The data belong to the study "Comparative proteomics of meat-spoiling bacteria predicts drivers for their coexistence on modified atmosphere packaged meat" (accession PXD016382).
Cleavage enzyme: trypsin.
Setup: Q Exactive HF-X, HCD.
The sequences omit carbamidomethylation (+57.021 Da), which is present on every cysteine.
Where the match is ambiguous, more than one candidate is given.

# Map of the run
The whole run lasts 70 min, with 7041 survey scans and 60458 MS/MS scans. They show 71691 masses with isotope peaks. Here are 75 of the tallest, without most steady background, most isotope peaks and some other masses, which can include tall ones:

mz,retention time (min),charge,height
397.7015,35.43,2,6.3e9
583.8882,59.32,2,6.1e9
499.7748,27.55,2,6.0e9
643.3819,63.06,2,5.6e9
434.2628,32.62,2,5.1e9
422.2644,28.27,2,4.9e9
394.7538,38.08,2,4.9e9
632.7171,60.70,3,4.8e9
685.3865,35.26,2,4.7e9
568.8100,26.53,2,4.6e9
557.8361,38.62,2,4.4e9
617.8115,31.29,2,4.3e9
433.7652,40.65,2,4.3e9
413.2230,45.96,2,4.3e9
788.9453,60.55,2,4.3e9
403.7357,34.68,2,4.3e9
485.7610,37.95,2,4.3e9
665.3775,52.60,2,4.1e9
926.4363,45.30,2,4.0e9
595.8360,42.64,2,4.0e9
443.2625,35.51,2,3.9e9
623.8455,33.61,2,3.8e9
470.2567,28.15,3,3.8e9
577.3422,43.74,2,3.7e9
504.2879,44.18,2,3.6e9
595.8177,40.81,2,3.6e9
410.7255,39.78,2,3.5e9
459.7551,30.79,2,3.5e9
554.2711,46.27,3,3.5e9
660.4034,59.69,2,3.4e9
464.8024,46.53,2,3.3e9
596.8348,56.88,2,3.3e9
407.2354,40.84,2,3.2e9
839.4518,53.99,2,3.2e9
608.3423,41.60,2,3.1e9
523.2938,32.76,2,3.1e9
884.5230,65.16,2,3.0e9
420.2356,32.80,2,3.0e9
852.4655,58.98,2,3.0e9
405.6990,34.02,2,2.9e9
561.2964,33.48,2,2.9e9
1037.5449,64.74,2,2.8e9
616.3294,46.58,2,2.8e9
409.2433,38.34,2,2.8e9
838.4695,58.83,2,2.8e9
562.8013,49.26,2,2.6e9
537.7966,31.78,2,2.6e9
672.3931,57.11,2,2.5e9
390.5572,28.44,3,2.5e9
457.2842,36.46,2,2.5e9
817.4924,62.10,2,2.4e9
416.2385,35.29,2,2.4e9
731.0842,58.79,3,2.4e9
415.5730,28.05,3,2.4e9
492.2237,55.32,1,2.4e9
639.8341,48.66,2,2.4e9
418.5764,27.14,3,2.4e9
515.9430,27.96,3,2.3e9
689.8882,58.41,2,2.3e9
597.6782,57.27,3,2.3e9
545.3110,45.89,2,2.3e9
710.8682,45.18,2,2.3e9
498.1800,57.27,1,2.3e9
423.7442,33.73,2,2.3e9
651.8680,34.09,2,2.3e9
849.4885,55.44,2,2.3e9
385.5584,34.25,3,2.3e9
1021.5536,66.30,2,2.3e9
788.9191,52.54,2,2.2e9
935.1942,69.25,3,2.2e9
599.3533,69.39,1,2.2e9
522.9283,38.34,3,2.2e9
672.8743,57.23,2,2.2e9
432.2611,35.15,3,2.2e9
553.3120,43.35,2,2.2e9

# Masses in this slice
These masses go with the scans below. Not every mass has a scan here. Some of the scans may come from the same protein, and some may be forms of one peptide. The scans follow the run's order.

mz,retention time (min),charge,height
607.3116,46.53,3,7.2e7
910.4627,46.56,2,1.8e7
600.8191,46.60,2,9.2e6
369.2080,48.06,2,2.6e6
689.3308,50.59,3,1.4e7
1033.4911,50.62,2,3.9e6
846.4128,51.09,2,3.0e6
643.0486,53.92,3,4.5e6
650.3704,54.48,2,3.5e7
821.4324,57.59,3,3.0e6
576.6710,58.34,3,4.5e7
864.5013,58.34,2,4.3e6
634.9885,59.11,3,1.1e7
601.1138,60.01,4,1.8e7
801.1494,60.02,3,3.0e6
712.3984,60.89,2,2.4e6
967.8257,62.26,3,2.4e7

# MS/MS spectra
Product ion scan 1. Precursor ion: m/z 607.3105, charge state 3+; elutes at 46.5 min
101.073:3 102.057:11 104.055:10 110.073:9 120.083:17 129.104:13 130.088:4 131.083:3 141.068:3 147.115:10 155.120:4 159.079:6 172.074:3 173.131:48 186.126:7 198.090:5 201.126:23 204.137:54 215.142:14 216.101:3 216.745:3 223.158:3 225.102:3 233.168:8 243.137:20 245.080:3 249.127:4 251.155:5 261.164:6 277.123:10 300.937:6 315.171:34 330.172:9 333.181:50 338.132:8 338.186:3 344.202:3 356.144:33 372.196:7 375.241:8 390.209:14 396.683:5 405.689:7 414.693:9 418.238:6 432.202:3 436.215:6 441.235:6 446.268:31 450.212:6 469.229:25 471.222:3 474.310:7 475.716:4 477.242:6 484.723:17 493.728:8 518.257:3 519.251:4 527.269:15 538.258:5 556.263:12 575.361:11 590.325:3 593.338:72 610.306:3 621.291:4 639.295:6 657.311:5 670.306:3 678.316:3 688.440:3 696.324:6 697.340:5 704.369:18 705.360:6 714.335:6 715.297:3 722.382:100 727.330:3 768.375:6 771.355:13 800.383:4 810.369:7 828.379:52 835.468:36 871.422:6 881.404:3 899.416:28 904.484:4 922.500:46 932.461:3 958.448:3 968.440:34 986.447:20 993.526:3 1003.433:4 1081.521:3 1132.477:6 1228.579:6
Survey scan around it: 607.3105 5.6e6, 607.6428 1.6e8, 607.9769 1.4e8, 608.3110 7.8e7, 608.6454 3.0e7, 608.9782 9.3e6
Top candidate: KGDELDSEEELTVLSR
Probability: 0.90
Source protein: GatB/YqeY domain-containing protein (yqeY, A0A1D2LUX2)
Fragment matches:
m/z 102.057: imm E
m/z 575.361: y5
m/z 375.241: y3
m/z 186.126: b2
m/z 474.310: y4
m/z 714.335: b13-H2O++
m/z 1132.477: b10
m/z 1003.433: b9
m/z 688.440: y6
m/z 727.330: b7-H2O
Probably mixed in: MSHISTGGGASLEFIEGK [z=3] - y1 147.115, y2 204.137, y3 333.181, b3 356.144, y4 446.268, b4 469.229, b5 556.263, y5 593.338, b6 657.311, y6 722.382, b8 771.355, b9 828.379, y7 835.468, b10 899.416, y8 922.500, b11 986.447, b13 1228.579

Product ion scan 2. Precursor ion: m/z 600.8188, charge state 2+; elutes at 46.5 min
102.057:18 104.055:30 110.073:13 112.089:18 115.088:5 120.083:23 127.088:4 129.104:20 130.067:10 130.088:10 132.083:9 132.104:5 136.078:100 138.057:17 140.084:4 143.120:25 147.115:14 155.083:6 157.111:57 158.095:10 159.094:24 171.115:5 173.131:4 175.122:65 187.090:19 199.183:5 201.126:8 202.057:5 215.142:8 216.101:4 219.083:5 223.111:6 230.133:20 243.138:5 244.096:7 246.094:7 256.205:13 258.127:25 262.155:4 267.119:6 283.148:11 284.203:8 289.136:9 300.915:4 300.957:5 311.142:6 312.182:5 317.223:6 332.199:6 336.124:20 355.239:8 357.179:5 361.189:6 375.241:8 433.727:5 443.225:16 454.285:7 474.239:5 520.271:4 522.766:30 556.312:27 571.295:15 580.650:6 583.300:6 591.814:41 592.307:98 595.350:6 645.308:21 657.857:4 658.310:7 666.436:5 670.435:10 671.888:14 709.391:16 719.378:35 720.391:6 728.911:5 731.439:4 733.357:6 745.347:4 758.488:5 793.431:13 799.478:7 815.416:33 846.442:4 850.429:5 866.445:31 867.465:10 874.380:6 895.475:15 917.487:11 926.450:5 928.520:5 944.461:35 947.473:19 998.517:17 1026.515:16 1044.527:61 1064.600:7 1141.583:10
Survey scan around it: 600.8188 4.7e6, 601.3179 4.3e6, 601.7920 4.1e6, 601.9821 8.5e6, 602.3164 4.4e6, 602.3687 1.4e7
Top candidate: RPPLMNWMR
Probability: 0.99
Source protein: Potassium-dependent GTPase involved in ribosome 30S assembly (yqeH, A0A1D2KYZ3)
Fragment matches:
m/z 592.307: prec-NH3++
m/z 175.122: y1
m/z 1044.527: y8
m/z 157.111: y1-H2O
m/z 591.814: prec-H2O++
m/z 104.055: imm M
m/z 522.766: y8++
m/z 159.094: imm W
m/z 947.473: y7
m/z 112.089: imm R-NH3
m/z 998.517: a8
m/z 709.391: b6
m/z 1026.515: b8
m/z 895.475: b7
m/z 158.095: y1-NH3
m/z 289.136: y2-NH3
m/z 595.350: b5
m/z 474.239: y7++
Probably mixed in: DGYFYIMHR [z=2] - y2 312.182, b3 336.124, y3 443.225, y4 556.312, y5 719.378, y6 866.445

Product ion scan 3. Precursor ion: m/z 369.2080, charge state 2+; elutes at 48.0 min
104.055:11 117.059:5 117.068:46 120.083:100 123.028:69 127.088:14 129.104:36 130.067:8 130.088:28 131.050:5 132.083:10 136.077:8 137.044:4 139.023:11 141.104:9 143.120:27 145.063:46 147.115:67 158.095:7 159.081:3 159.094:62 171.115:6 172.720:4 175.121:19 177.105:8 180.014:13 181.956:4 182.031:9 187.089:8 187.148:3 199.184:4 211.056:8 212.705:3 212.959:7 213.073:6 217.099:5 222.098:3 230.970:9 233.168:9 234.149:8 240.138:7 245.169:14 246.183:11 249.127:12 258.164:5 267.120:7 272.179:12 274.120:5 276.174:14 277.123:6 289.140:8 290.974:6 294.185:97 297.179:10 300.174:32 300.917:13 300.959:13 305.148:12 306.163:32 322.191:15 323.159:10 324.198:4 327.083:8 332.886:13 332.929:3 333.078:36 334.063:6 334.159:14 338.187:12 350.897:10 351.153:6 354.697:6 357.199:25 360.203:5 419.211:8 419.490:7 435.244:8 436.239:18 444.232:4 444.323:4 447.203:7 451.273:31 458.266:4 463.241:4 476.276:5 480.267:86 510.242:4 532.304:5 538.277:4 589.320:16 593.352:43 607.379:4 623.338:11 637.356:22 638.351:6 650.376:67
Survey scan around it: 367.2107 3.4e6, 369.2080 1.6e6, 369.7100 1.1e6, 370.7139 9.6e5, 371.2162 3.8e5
Top candidate: none found

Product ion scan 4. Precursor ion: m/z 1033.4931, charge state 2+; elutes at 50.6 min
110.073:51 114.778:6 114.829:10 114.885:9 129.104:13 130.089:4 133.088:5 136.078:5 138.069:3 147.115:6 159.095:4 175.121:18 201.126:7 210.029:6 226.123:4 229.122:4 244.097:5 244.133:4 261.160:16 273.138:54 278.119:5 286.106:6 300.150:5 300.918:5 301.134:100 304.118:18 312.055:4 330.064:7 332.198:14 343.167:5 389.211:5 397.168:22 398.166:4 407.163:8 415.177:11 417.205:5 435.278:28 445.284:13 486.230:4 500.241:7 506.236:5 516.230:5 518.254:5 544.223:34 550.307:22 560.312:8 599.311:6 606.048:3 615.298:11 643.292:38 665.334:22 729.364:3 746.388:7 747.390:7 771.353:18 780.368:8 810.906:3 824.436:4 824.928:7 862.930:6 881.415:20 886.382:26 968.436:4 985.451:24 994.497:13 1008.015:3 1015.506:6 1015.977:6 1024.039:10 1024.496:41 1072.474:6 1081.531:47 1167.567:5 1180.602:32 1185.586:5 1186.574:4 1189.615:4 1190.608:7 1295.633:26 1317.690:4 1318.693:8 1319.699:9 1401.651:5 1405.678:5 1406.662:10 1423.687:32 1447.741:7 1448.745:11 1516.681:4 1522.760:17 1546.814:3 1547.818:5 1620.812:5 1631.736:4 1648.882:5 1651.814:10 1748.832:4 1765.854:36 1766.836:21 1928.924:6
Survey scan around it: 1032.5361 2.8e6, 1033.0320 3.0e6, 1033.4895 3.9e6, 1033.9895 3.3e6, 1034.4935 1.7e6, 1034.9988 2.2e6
Top candidate: HYNEVQDVSLTDDDFLR
Probability: 0.99
Source protein: Potassium-dependent GTPase involved in ribosome 30S assembly (yqeH, A0A1D2KYZ3)
Fragment matches:
m/z 301.134: b2
m/z 273.138: a2
m/z 110.073: imm H
m/z 1081.531: y9
m/z 643.292: b5
m/z 1765.854: y15
m/z 544.223: b4
m/z 1180.602: y10
m/z 1423.687: y12
m/z 435.278: y3
m/z 886.382: b7
m/z 1295.633: y11
m/z 985.451: b8
m/z 397.168: b3-H2O
m/z 665.334: y5
m/z 550.307: y4
m/z 881.415: y7
m/z 771.353: b6
m/z 175.121: y1
m/z 1522.760: y13
m/z 994.497: y8
m/z 415.177: b3
m/z 615.298: a5
m/z 1406.662: y12-NH3
m/z 1651.814: y14
m/z 407.163: internal-YNE
m/z 780.368: y6
m/z 201.126: internal-SL
m/z 1928.924: y16
m/z 1401.651: b12
m/z 417.205: internal-SLTD
m/z 244.097: internal-NE
m/z 136.078: imm Y
m/z 506.236: internal-YNEV
m/z 343.167: internal-NEV
m/z 516.230: a4
m/z 1405.678: y12-H2O
m/z 1167.567: b10-H2O
m/z 278.119: internal-YN
m/z 1516.681: b13
m/z 1748.832: y15-NH3
m/z 229.122: internal-EV

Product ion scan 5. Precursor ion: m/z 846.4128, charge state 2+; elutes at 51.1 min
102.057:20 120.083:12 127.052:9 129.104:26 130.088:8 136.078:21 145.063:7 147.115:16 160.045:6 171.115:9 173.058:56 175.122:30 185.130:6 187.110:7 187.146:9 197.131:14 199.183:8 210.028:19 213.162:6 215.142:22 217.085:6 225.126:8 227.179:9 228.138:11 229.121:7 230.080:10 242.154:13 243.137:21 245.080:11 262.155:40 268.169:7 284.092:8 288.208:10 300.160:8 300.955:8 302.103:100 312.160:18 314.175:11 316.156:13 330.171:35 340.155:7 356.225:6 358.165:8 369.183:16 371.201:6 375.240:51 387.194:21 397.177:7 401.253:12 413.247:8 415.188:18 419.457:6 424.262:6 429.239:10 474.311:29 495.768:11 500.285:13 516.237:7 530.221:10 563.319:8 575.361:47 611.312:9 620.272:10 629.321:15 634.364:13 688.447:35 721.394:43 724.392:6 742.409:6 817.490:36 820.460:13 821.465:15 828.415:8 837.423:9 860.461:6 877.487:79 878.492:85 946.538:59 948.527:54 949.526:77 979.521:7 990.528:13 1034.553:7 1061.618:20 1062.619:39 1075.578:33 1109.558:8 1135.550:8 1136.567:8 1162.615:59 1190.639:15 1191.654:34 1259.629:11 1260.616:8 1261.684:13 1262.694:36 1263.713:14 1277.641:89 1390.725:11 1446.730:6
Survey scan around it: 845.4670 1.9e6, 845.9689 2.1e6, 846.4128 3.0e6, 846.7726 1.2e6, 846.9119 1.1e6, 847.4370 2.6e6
Against scan 1, the neutral mass is about 128.10 Da lighter. Shared peaks include that scan's y3, y4, y5 and y6.
Top candidate: GDELDSEEELTVLSR
Probability: 0.99
Source protein: GatB/YqeY domain-containing protein (yqeY, A0A1D2LUX2)
Fragment matches:
m/z 302.103: b3
m/z 1277.641: y11
m/z 946.538: y8
m/z 1162.615: y10
m/z 173.058: b2
m/z 375.240: y3
m/z 575.361: y5
m/z 262.155: y2
m/z 817.490: y7
m/z 688.447: y6
m/z 1075.578: y9
m/z 175.122: y1
m/z 474.311: y4
m/z 387.194: a4
m/z 102.057: imm E
m/z 415.188: b4
m/z 316.156: internal-LDS
m/z 1390.725: y12
m/z 1259.629: y11-H2O
m/z 530.221: b5
m/z 358.165: internal-DEL
m/z 284.092: b3-H2O
m/z 1260.616: y11-NH3
m/z 340.155: internal-DEL-H2O
m/z 397.177: b4-H2O
m/z 145.063: a2
Probably mixed in: LTDVAELAGVSATTVSR [z=2] - b2 215.142, b3 330.171, b4 429.239, b6 629.321, y6 634.364, y7 721.394, b7 742.409, y8 820.460, y9 877.487, y10 948.527

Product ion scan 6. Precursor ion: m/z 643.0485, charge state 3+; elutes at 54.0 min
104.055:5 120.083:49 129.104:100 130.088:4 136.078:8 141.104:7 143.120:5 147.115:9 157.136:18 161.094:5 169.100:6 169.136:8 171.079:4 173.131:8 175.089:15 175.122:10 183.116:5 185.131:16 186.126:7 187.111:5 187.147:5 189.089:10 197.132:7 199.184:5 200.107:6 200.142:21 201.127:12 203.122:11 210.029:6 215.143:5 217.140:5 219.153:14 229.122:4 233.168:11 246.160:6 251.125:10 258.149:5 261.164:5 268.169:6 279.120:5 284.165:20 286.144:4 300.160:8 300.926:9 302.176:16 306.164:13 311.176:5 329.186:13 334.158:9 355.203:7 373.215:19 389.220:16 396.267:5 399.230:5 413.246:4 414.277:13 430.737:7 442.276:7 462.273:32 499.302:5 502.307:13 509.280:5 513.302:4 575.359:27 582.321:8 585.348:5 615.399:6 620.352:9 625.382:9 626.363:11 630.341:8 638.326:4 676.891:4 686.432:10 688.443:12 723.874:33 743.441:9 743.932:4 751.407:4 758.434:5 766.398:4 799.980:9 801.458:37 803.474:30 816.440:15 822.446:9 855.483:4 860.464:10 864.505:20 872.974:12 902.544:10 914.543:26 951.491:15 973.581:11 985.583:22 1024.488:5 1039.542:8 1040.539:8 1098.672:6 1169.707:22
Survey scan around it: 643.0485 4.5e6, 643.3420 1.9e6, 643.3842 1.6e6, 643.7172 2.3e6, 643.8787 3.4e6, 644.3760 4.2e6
Top candidate: AKELGMKPVAVDLISSLR
Probability: 0.99
Source protein: Potassium-dependent GTPase involved in ribosome 30S assembly (yqeH, A0A1D2KYZ3)
Fragment matches:
m/z 462.273: y4
m/z 803.474: y7
m/z 575.359: y5
m/z 1169.707: y11
m/z 200.142: b2
m/z 864.505: y16++
m/z 329.186: b3
m/z 414.277: a4
m/z 688.443: y6
m/z 973.581: y9
m/z 902.544: y8
m/z 175.122: y1
m/z 799.980: y15++
m/z 620.352: b12++
m/z 743.441: y14++
m/z 300.160: internal-ELG
m/z 630.341: b6
m/z 442.276: b4
m/z 268.169: internal-PVA
m/z 758.434: b7
m/z 311.176: b3-H2O
m/z 183.116: b2-NH3
m/z 399.230: internal-AVDL
m/z 104.055: imm M
m/z 396.267: internal-KPVA
m/z 676.891: b13++
m/z 286.144: internal-AVD
m/z 855.483: b8
m/z 513.302: b10++
Probably mixed in: TSLAIDAIINQK [z=2] - y1 147.115, b2 189.089, b3 302.176, b4 373.215, y3 389.220, y4 502.307, y6 686.432, y7 801.458, y8 914.543, y9 985.583, y10 1098.672

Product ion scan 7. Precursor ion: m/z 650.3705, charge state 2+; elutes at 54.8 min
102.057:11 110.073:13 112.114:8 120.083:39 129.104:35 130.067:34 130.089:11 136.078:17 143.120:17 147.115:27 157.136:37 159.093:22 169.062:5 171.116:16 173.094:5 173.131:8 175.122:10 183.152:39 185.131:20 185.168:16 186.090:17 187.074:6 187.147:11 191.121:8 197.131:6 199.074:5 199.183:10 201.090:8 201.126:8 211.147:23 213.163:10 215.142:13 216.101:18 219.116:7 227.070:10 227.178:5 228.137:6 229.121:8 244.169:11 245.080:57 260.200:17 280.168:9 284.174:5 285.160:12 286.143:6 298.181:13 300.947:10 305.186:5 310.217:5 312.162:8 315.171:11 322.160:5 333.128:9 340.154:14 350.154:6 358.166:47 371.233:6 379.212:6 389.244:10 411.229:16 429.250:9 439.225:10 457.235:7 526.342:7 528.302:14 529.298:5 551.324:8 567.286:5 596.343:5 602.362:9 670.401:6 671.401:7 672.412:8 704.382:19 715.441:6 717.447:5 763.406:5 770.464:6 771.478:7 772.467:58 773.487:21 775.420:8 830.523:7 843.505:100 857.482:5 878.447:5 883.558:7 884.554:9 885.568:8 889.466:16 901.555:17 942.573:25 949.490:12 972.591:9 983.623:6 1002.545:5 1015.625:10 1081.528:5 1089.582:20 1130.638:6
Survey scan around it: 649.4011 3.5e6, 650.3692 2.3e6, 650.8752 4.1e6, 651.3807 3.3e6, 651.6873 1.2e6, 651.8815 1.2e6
Top candidate: EDLVAGLNVELK
Probability: 0.99
Source protein: GatB/YqeY domain-containing protein (yqeY, A0A1D2LUX2)
Fragment matches:
m/z 843.505: y8
m/z 772.467: y7
m/z 245.080: b2
m/z 358.166: b3
m/z 129.104: y1-H2O
m/z 147.115: y1
m/z 942.573: y9
m/z 260.200: y2
m/z 340.154: b3-H2O
m/z 285.160: internal-GLN
m/z 130.089: y1-NH3
m/z 102.057: a1
m/z 389.244: y3
m/z 227.070: b2-H2O
m/z 439.225: b4-H2O
m/z 602.362: y5
m/z 457.235: b4
m/z 228.137: internal-VAG
m/z 371.233: y3-H2O
m/z 715.441: y6
m/z 567.286: b6-H2O

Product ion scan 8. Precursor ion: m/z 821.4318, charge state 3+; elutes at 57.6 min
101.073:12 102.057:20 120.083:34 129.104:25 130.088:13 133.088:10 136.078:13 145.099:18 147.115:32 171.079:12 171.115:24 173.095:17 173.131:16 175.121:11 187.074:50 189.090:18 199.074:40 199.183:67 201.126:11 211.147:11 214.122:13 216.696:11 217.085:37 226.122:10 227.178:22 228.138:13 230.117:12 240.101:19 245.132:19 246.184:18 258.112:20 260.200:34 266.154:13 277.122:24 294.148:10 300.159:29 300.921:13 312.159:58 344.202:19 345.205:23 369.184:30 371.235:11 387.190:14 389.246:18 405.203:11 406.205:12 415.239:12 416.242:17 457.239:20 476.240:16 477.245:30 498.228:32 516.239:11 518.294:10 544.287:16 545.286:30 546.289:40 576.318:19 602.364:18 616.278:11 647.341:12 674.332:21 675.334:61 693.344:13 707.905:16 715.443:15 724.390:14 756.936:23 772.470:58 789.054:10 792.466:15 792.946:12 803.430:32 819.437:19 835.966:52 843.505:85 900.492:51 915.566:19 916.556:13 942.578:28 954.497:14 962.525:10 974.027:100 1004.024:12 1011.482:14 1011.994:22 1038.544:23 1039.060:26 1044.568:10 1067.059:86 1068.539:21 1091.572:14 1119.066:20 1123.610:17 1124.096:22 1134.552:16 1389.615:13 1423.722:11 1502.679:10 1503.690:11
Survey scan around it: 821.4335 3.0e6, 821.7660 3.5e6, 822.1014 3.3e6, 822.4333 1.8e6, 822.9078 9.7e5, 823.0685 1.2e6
Relative to scan 7, this peptide measures about 1162.55 Da heavier. Shared peaks include scan 7's y1, y2, y3, y5, y6, y7, y8 and y9.
Top candidate: ESLGEFESAGREDLVAGLNVELK
Probability: 0.99
Source protein: GatB/YqeY domain-containing protein (yqeY, A0A1D2LUX2)
Fragment matches:
m/z 974.027: y18++
m/z 1067.059: y20++
m/z 843.505: y8
m/z 772.470: y7
m/z 312.159: b3-H2O
m/z 835.966: y16++
m/z 900.492: y17++
m/z 187.074: internal-GE
m/z 199.074: b2-H2O
m/z 217.085: b2
m/z 120.083: imm F
m/z 260.200: y2
m/z 147.115: y1
m/z 498.228: b5-H2O
m/z 369.184: b4-H2O
m/z 300.159: internal-LGE
m/z 942.578: y9
m/z 129.104: y1-H2O
m/z 171.115: internal-LG
m/z 277.122: internal-EF
m/z 756.936: y14++
m/z 1038.544: y19++
m/z 102.057: a1
m/z 457.239: internal-EDLV
m/z 602.364: y5
m/z 389.246: y3
m/z 189.090: a2
m/z 1123.610: y21++
m/z 173.131: internal-SL-CO
m/z 715.443: y6
m/z 792.466: y15++
m/z 387.190: b4
m/z 214.122: internal-NV
m/z 1389.615: b13-H2O
m/z 228.138: internal-LN
m/z 130.088: y1-NH3
m/z 201.126: internal-SL
m/z 1503.690: b14-NH3
m/z 371.235: y3-H2O
m/z 516.239: b5
m/z 1502.679: b14-H2O

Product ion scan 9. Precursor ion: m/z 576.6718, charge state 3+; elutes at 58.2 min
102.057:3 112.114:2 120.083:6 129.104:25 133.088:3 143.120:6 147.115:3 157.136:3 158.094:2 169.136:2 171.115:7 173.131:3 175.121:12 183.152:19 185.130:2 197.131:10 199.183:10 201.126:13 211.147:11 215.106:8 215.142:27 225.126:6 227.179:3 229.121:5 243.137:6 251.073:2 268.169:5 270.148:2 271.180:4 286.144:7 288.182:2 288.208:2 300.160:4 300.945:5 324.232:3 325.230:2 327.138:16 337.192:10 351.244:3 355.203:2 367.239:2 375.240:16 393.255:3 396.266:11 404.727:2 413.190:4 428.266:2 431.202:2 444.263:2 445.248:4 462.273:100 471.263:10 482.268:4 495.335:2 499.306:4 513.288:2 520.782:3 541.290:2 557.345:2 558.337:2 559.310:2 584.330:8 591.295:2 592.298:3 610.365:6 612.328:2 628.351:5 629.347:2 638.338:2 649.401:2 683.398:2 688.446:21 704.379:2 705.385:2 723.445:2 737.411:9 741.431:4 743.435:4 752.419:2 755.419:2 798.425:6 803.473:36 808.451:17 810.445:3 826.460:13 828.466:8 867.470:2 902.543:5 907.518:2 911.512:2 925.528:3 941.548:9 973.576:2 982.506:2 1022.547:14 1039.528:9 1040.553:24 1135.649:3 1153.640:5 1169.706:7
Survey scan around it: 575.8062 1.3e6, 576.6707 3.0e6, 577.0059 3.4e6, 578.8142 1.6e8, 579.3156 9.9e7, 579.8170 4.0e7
Relative to scan 6, this peptide measures about 199.13 Da lighter. The peaks in common include that scan's y1, y4, y6, y7, y8, y9, y11 and y14++. Moved by the same mass, divided by the ion's charge: that scan's b6 to 431.202 (b4 here), b12++ to 520.782 (b10++ here).
Top candidate: ELGMKPVAVDLISSLR
Probability: 0.99
Source protein: Potassium-dependent GTPase involved in ribosome 30S assembly (yqeH, A0A1D2KYZ3)
Fragment matches:
m/z 462.273: y4
m/z 803.473: y7
m/z 215.142: a2
m/z 1040.553: b10
m/z 688.446: y6
m/z 808.451: b8-H2O
m/z 375.240: y3
m/z 1022.547: b10-H2O
m/z 201.126: internal-IS
m/z 826.460: b8
m/z 175.121: y1
m/z 396.266: internal-KPVA
m/z 197.131: internal-PV
m/z 199.183: internal-LI-CO
m/z 737.411: b7-H2O
m/z 215.106: internal-VD
m/z 1169.706: y11
m/z 286.144: internal-AVD
m/z 171.115: internal-LG
m/z 143.120: internal-LG-CO
m/z 243.137: b2
m/z 225.126: b2-H2O
m/z 229.121: internal-DL
m/z 902.543: y8
m/z 1153.640: b11
m/z 268.169: internal-PVA
m/z 482.268: internal-PVAVD
m/z 413.190: b4-H2O
m/z 300.160: b3
m/z 445.248: y4-NH3
m/z 271.180: y2-NH3
m/z 743.435: y14++
m/z 925.528: b9
m/z 227.179: internal-LI
m/z 520.782: b10++
m/z 173.131: internal-IS-CO
m/z 102.057: a1
m/z 907.518: b9-H2O
m/z 638.338: b6-H2O
m/z 649.401: y12++
m/z 169.136: internal-PV-CO
m/z 755.419: b7
m/z 973.576: y9
m/z 557.345: y5-H2O
m/z 325.230: internal-KPV
m/z 431.202: b4
m/z 404.727: b8-H2O++
m/z 288.208: y2
m/z 558.337: y5-NH3
m/z 158.094: y1-NH3
m/z 444.263: y4-H2O
m/z 541.290: b5-H2O
m/z 288.182: y5++
m/z 367.239: internal-PVAV

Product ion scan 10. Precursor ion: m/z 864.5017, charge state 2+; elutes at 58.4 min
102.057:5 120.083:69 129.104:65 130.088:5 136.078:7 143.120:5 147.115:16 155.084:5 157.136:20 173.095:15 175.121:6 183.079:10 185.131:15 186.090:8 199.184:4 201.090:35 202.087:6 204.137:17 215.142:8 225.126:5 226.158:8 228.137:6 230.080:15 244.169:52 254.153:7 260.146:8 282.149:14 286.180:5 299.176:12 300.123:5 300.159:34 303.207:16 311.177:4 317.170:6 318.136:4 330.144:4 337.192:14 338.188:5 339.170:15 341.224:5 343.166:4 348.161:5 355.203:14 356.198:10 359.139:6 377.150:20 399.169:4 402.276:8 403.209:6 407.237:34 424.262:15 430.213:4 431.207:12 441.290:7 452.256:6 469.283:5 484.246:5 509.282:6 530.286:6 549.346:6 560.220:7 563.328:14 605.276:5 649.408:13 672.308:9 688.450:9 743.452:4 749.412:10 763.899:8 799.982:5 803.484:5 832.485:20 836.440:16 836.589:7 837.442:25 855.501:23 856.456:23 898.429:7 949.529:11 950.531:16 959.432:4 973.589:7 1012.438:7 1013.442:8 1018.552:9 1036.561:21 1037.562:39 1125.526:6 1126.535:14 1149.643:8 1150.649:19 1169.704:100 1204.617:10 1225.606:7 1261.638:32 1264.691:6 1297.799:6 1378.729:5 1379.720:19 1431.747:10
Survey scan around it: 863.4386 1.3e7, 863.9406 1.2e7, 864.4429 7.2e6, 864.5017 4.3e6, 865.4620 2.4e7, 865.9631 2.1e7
The same neutral mass as scan 9, at another charge and at about the same time. The peaks in common include scan 9's b3, y1, y6, y9, y11 and y12++.
Top candidate: ELGMKPVAVDLISSLR
Probability: 0.90
Source protein: Potassium-dependent GTPase involved in ribosome 30S assembly (yqeH, A0A1D2KYZ3)
Fragment matches:
m/z 1169.704: y11
m/z 300.159: b3
m/z 855.501: prec-H2O++
m/z 282.149: b3-H2O
m/z 649.408: y12++
m/z 688.450: y6
m/z 215.142: a2
m/z 973.589: y9
m/z 175.121: y1
m/z 1297.799: y12
m/z 102.057: a1
m/z 225.126: b2-H2O
m/z 799.982: y15++
Probably mixed in: EAFNNLSLSWGVYPK [z=2] - y1 147.115, b2 201.090, y2 244.169, b3 348.161, y3 407.237, y5 563.328, y6 749.412, y7 836.440, y8 949.529, y9 1036.561, y10 1149.643

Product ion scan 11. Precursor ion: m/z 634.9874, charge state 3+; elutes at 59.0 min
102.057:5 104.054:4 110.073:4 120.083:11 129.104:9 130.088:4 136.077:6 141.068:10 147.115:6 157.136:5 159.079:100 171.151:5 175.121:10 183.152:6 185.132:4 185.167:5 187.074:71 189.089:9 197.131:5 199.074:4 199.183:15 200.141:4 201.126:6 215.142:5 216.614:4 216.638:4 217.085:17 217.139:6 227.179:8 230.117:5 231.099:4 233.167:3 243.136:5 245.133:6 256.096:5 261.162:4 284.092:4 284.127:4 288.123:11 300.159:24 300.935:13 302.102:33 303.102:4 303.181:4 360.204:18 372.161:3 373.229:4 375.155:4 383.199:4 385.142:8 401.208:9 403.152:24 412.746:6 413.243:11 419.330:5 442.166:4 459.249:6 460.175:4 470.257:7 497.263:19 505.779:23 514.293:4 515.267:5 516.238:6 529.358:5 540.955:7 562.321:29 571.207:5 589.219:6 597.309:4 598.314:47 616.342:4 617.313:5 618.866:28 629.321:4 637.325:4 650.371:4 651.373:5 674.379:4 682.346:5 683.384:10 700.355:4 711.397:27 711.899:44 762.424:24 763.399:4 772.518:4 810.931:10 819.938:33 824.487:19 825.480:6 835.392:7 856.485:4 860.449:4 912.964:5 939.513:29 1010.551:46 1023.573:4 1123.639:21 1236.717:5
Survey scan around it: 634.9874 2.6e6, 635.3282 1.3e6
Top candidate: unassigned

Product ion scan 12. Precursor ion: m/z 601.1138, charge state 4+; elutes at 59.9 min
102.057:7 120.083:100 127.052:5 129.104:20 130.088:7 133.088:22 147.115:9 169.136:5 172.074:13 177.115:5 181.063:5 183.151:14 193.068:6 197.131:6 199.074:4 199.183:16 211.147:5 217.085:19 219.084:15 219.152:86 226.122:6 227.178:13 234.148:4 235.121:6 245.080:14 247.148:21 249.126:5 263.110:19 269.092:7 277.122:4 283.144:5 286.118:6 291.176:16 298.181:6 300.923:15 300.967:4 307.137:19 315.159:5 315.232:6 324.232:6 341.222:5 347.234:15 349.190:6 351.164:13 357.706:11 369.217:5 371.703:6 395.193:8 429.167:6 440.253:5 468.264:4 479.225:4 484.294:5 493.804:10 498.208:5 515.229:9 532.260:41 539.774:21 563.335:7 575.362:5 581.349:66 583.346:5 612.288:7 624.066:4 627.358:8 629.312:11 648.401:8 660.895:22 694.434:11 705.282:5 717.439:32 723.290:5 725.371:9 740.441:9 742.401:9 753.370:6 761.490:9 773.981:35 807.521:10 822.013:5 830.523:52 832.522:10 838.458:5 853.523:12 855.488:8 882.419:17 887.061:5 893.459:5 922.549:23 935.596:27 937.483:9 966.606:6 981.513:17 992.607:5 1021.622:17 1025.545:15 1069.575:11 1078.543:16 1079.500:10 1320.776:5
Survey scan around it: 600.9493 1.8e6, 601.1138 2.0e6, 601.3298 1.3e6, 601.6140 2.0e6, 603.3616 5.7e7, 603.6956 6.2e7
Top candidate: FVGNNPILLLGNKVDLLPHSLK
Probability: 0.99
Source protein: Potassium-dependent GTPase involved in ribosome 30S assembly (yqeH, A0A1D2KYZ3)
Fragment matches:
m/z 120.083: imm F
m/z 219.152: a2
m/z 581.349: y5
m/z 830.523: y15++
m/z 532.260: b5
m/z 773.981: y14++
m/z 717.439: y13++
m/z 935.596: y17++
m/z 922.549: y8
m/z 660.895: y12++
m/z 247.148: b2
m/z 129.104: y1-H2O
m/z 1021.622: y9
m/z 291.176: y5++
m/z 199.183: internal-IL-CO
m/z 347.234: y3
m/z 183.151: internal-PI-CO
m/z 227.178: internal-IL
m/z 172.074: internal-GN
m/z 694.434: y6
m/z 629.312: b6
m/z 807.521: y7
m/z 515.229: b5-NH3
m/z 147.115: y1
m/z 740.441: b14++
m/z 742.401: b7
m/z 725.371: b7-NH3
m/z 855.488: b8
m/z 612.288: b6-NH3
m/z 563.335: y5-H2O
m/z 130.088: y1-NH3
m/z 286.118: internal-GNN
m/z 324.232: internal-PIL
m/z 235.121: internal-PH
m/z 484.294: y4
m/z 211.147: internal-PI
m/z 838.458: b8-NH3
m/z 822.013: y15-NH3++
m/z 992.607: y18++
m/z 1320.776: y12
m/z 575.362: y10++
m/z 887.061: y16++
m/z 624.066: y17+++

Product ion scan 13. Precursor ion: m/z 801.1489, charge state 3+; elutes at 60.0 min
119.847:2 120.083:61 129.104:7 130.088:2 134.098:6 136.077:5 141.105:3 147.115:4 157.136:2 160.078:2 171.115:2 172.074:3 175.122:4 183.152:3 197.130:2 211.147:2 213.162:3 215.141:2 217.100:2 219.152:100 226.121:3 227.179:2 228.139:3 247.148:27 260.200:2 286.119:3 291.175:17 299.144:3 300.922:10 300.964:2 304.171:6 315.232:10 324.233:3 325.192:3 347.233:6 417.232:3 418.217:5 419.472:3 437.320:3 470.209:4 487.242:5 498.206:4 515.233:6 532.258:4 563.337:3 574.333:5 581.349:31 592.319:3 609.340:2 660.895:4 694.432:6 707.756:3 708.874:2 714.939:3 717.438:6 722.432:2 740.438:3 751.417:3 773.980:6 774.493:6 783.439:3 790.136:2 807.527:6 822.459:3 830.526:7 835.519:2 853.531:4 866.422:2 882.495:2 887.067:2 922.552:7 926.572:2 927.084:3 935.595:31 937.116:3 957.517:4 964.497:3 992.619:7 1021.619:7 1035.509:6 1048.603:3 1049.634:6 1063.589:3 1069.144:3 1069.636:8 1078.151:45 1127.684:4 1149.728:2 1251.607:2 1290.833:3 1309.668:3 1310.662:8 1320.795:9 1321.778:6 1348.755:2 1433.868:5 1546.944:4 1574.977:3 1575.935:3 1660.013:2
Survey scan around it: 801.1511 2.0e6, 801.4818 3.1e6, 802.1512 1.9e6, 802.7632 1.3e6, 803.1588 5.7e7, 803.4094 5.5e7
Same neutral mass as scan 12, in a different charge state and at about the same time. Recurring here: scan 12's y12, y12++, y13++, y14++, y15++, y16++, y17++ and y18++.
Top candidate: FVGNNPILLLGNKVDLLPHSLK
Probability: 0.99
Source protein: Potassium-dependent GTPase involved in ribosome 30S assembly (yqeH, A0A1D2KYZ3)
Fragment matches:
m/z 219.152: a2
m/z 120.083: imm F
m/z 1078.151: y20++
m/z 581.349: y5
m/z 935.595: y17++
m/z 247.148: b2
m/z 291.175: y5++
m/z 1320.795: y12
m/z 1069.636: y20-NH3++
m/z 1021.619: y9
m/z 992.619: y18++
m/z 830.526: y15++
m/z 129.104: y1-H2O
m/z 922.552: y8
m/z 717.438: y13++
m/z 694.432: y6
m/z 347.233: y3
m/z 807.527: y7
m/z 515.233: b5-NH3
m/z 304.171: b3
m/z 1049.634: y19++
m/z 773.980: y14++
m/z 1433.868: y13
m/z 418.217: b4
m/z 532.258: b5
m/z 660.895: y12++
m/z 1546.944: y14
m/z 147.115: y1
m/z 1127.684: y21++
m/z 1069.144: y20-H2O++
m/z 183.152: internal-PI-CO
m/z 286.119: internal-GNN
m/z 927.084: y17-NH3++
m/z 563.337: y5-H2O
m/z 324.233: internal-PIL
m/z 325.192: internal-NPI
m/z 172.074: internal-GN
m/z 437.320: internal-PILL
m/z 130.088: y1-NH3
m/z 887.067: y16++
m/z 227.179: internal-IL
m/z 171.115: internal-LG
m/z 260.200: y2
m/z 211.147: internal-PI

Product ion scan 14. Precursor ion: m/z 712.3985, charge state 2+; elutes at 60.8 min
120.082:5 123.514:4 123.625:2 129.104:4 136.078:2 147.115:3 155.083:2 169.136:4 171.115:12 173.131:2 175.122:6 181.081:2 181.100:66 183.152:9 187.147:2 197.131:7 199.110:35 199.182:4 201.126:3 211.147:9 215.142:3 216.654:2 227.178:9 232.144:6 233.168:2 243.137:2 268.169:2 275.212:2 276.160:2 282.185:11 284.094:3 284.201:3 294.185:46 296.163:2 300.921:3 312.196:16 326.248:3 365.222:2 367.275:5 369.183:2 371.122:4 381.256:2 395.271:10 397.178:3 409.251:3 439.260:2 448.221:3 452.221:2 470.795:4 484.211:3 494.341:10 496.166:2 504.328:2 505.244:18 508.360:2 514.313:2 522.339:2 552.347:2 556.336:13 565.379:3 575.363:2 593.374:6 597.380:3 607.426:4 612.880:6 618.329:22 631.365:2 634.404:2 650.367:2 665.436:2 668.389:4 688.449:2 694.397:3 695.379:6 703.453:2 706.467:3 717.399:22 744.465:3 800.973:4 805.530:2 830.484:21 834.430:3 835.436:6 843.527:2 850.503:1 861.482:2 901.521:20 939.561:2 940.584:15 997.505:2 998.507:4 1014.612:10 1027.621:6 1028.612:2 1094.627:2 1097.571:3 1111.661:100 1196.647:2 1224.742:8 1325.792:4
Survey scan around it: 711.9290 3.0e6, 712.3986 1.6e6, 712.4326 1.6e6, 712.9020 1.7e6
Top candidate: D(-h2o)GEISPVLELIEK
Probability: 0.25
Other candidates: DGE(-h2o)ISPVLELIEK [0.10]
The site of the modification is ambiguous.
Source protein: Potassium-dependent GTPase involved in ribosome 30S assembly (yqeH, A0A1D2KYZ3), if the peptide is right
Fragment matches under the best match:
m/z 940.584: y8
m/z 1027.621: y9
m/z 470.795: y8++
m/z 129.104: y1-H2O
m/z 744.465: y6
m/z 284.094: b3
m/z 484.211: b5
m/z 147.115: y1
m/z 397.178: b4
m/z 369.183: a4
m/z 276.160: y2
m/z 843.527: y7
m/z 514.313: y9++

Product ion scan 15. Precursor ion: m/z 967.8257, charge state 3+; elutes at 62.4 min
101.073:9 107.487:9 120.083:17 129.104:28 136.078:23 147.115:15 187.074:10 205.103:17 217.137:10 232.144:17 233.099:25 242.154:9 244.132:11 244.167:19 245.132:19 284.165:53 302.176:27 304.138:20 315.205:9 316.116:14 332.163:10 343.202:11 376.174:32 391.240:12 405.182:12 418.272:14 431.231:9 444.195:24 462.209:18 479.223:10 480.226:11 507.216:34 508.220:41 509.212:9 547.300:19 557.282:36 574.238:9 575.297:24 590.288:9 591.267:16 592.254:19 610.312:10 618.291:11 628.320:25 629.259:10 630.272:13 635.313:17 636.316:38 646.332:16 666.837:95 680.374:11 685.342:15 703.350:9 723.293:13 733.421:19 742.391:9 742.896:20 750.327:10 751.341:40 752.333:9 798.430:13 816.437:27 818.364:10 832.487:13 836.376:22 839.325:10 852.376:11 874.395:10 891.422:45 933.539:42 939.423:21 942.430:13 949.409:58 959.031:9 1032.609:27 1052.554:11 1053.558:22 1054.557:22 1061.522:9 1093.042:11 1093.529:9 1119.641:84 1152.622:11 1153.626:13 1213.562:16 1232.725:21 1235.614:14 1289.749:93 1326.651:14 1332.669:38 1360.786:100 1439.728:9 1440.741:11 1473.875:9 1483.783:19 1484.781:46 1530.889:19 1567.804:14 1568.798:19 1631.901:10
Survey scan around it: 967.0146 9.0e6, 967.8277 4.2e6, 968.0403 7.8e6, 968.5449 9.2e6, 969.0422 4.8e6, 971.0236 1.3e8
Top candidate: ADELYANHLGELLQPPFAEDVADFPK isolated at M+2
Probability: 0.90
Source protein: Potassium-dependent GTPase involved in ribosome 30S assembly (yqeH, A0A1D2KYZ3)
Fragment matches:
m/z 666.837: y12++
m/z 1332.669: y12
m/z 129.104: y1-H2O
m/z 136.078: imm Y
m/z 1053.558: y19-NH3++
m/z 244.167: y2
m/z 1568.798: b14 13C
m/z 120.083: imm F
m/z 1213.562: b11
m/z 147.115: y1
m/z 316.116: b3
m/z 1326.651: b12
m/z 1567.804: b14
m/z 1235.614: y11
m/z 391.240: y3
m/z 1440.741: b13 13C
m/z 187.074: b2
m/z 1439.728: b13
m/z 101.073: imm Q

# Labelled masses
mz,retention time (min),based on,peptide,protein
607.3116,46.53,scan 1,KGDELDSEEELTVLSR,yqeY
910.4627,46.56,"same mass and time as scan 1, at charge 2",KGDELDSEEELTVLSR,yqeY
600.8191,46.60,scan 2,RPPLMNWMR,yqeH
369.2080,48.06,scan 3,no label,-
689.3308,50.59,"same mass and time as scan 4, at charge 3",HYNEVQDVSLTDDDFLR,yqeH
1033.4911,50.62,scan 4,HYNEVQDVSLTDDDFLR,yqeH
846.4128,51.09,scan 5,GDELDSEEELTVLSR,yqeY
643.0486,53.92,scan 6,AKELGMKPVAVDLISSLR,yqeH
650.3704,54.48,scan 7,EDLVAGLNVELK,yqeY
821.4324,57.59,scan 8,ESLGEFESAGREDLVAGLNVELK,yqeY
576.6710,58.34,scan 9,ELGMKPVAVDLISSLR,yqeH
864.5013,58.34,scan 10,ELGMKPVAVDLISSLR,yqeH
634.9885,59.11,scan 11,no label,-
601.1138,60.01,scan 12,FVGNNPILLLGNKVDLLPHSLK,yqeH
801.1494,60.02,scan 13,FVGNNPILLLGNKVDLLPHSLK,yqeH
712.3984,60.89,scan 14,D(-h2o)GEISPVLELIEK (only a guess),"yqeH, if the peptide is right"
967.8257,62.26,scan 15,ADELYANHLGELLQPPFAEDVADFPK isolated at M+2,yqeH

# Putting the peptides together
- Scans 1, 5, 7 and 8: 4 peptides of GatB/YqeY domain-containing protein (yqeY, A0A1D2LUX2). These scans cover residues 40-55 and 62-84 of its 147 residues.
- Scans 2, 4, 6, 9, 10, 12, 13 and 15: 6 peptides of Potassium-dependent GTPase involved in ribosome 30S assembly (yqeH, A0A1D2KYZ3). These scans cover residues 46-62, 94-124, 127-144 and 294-319 of its 366 residues. Scan 14 may belong here too.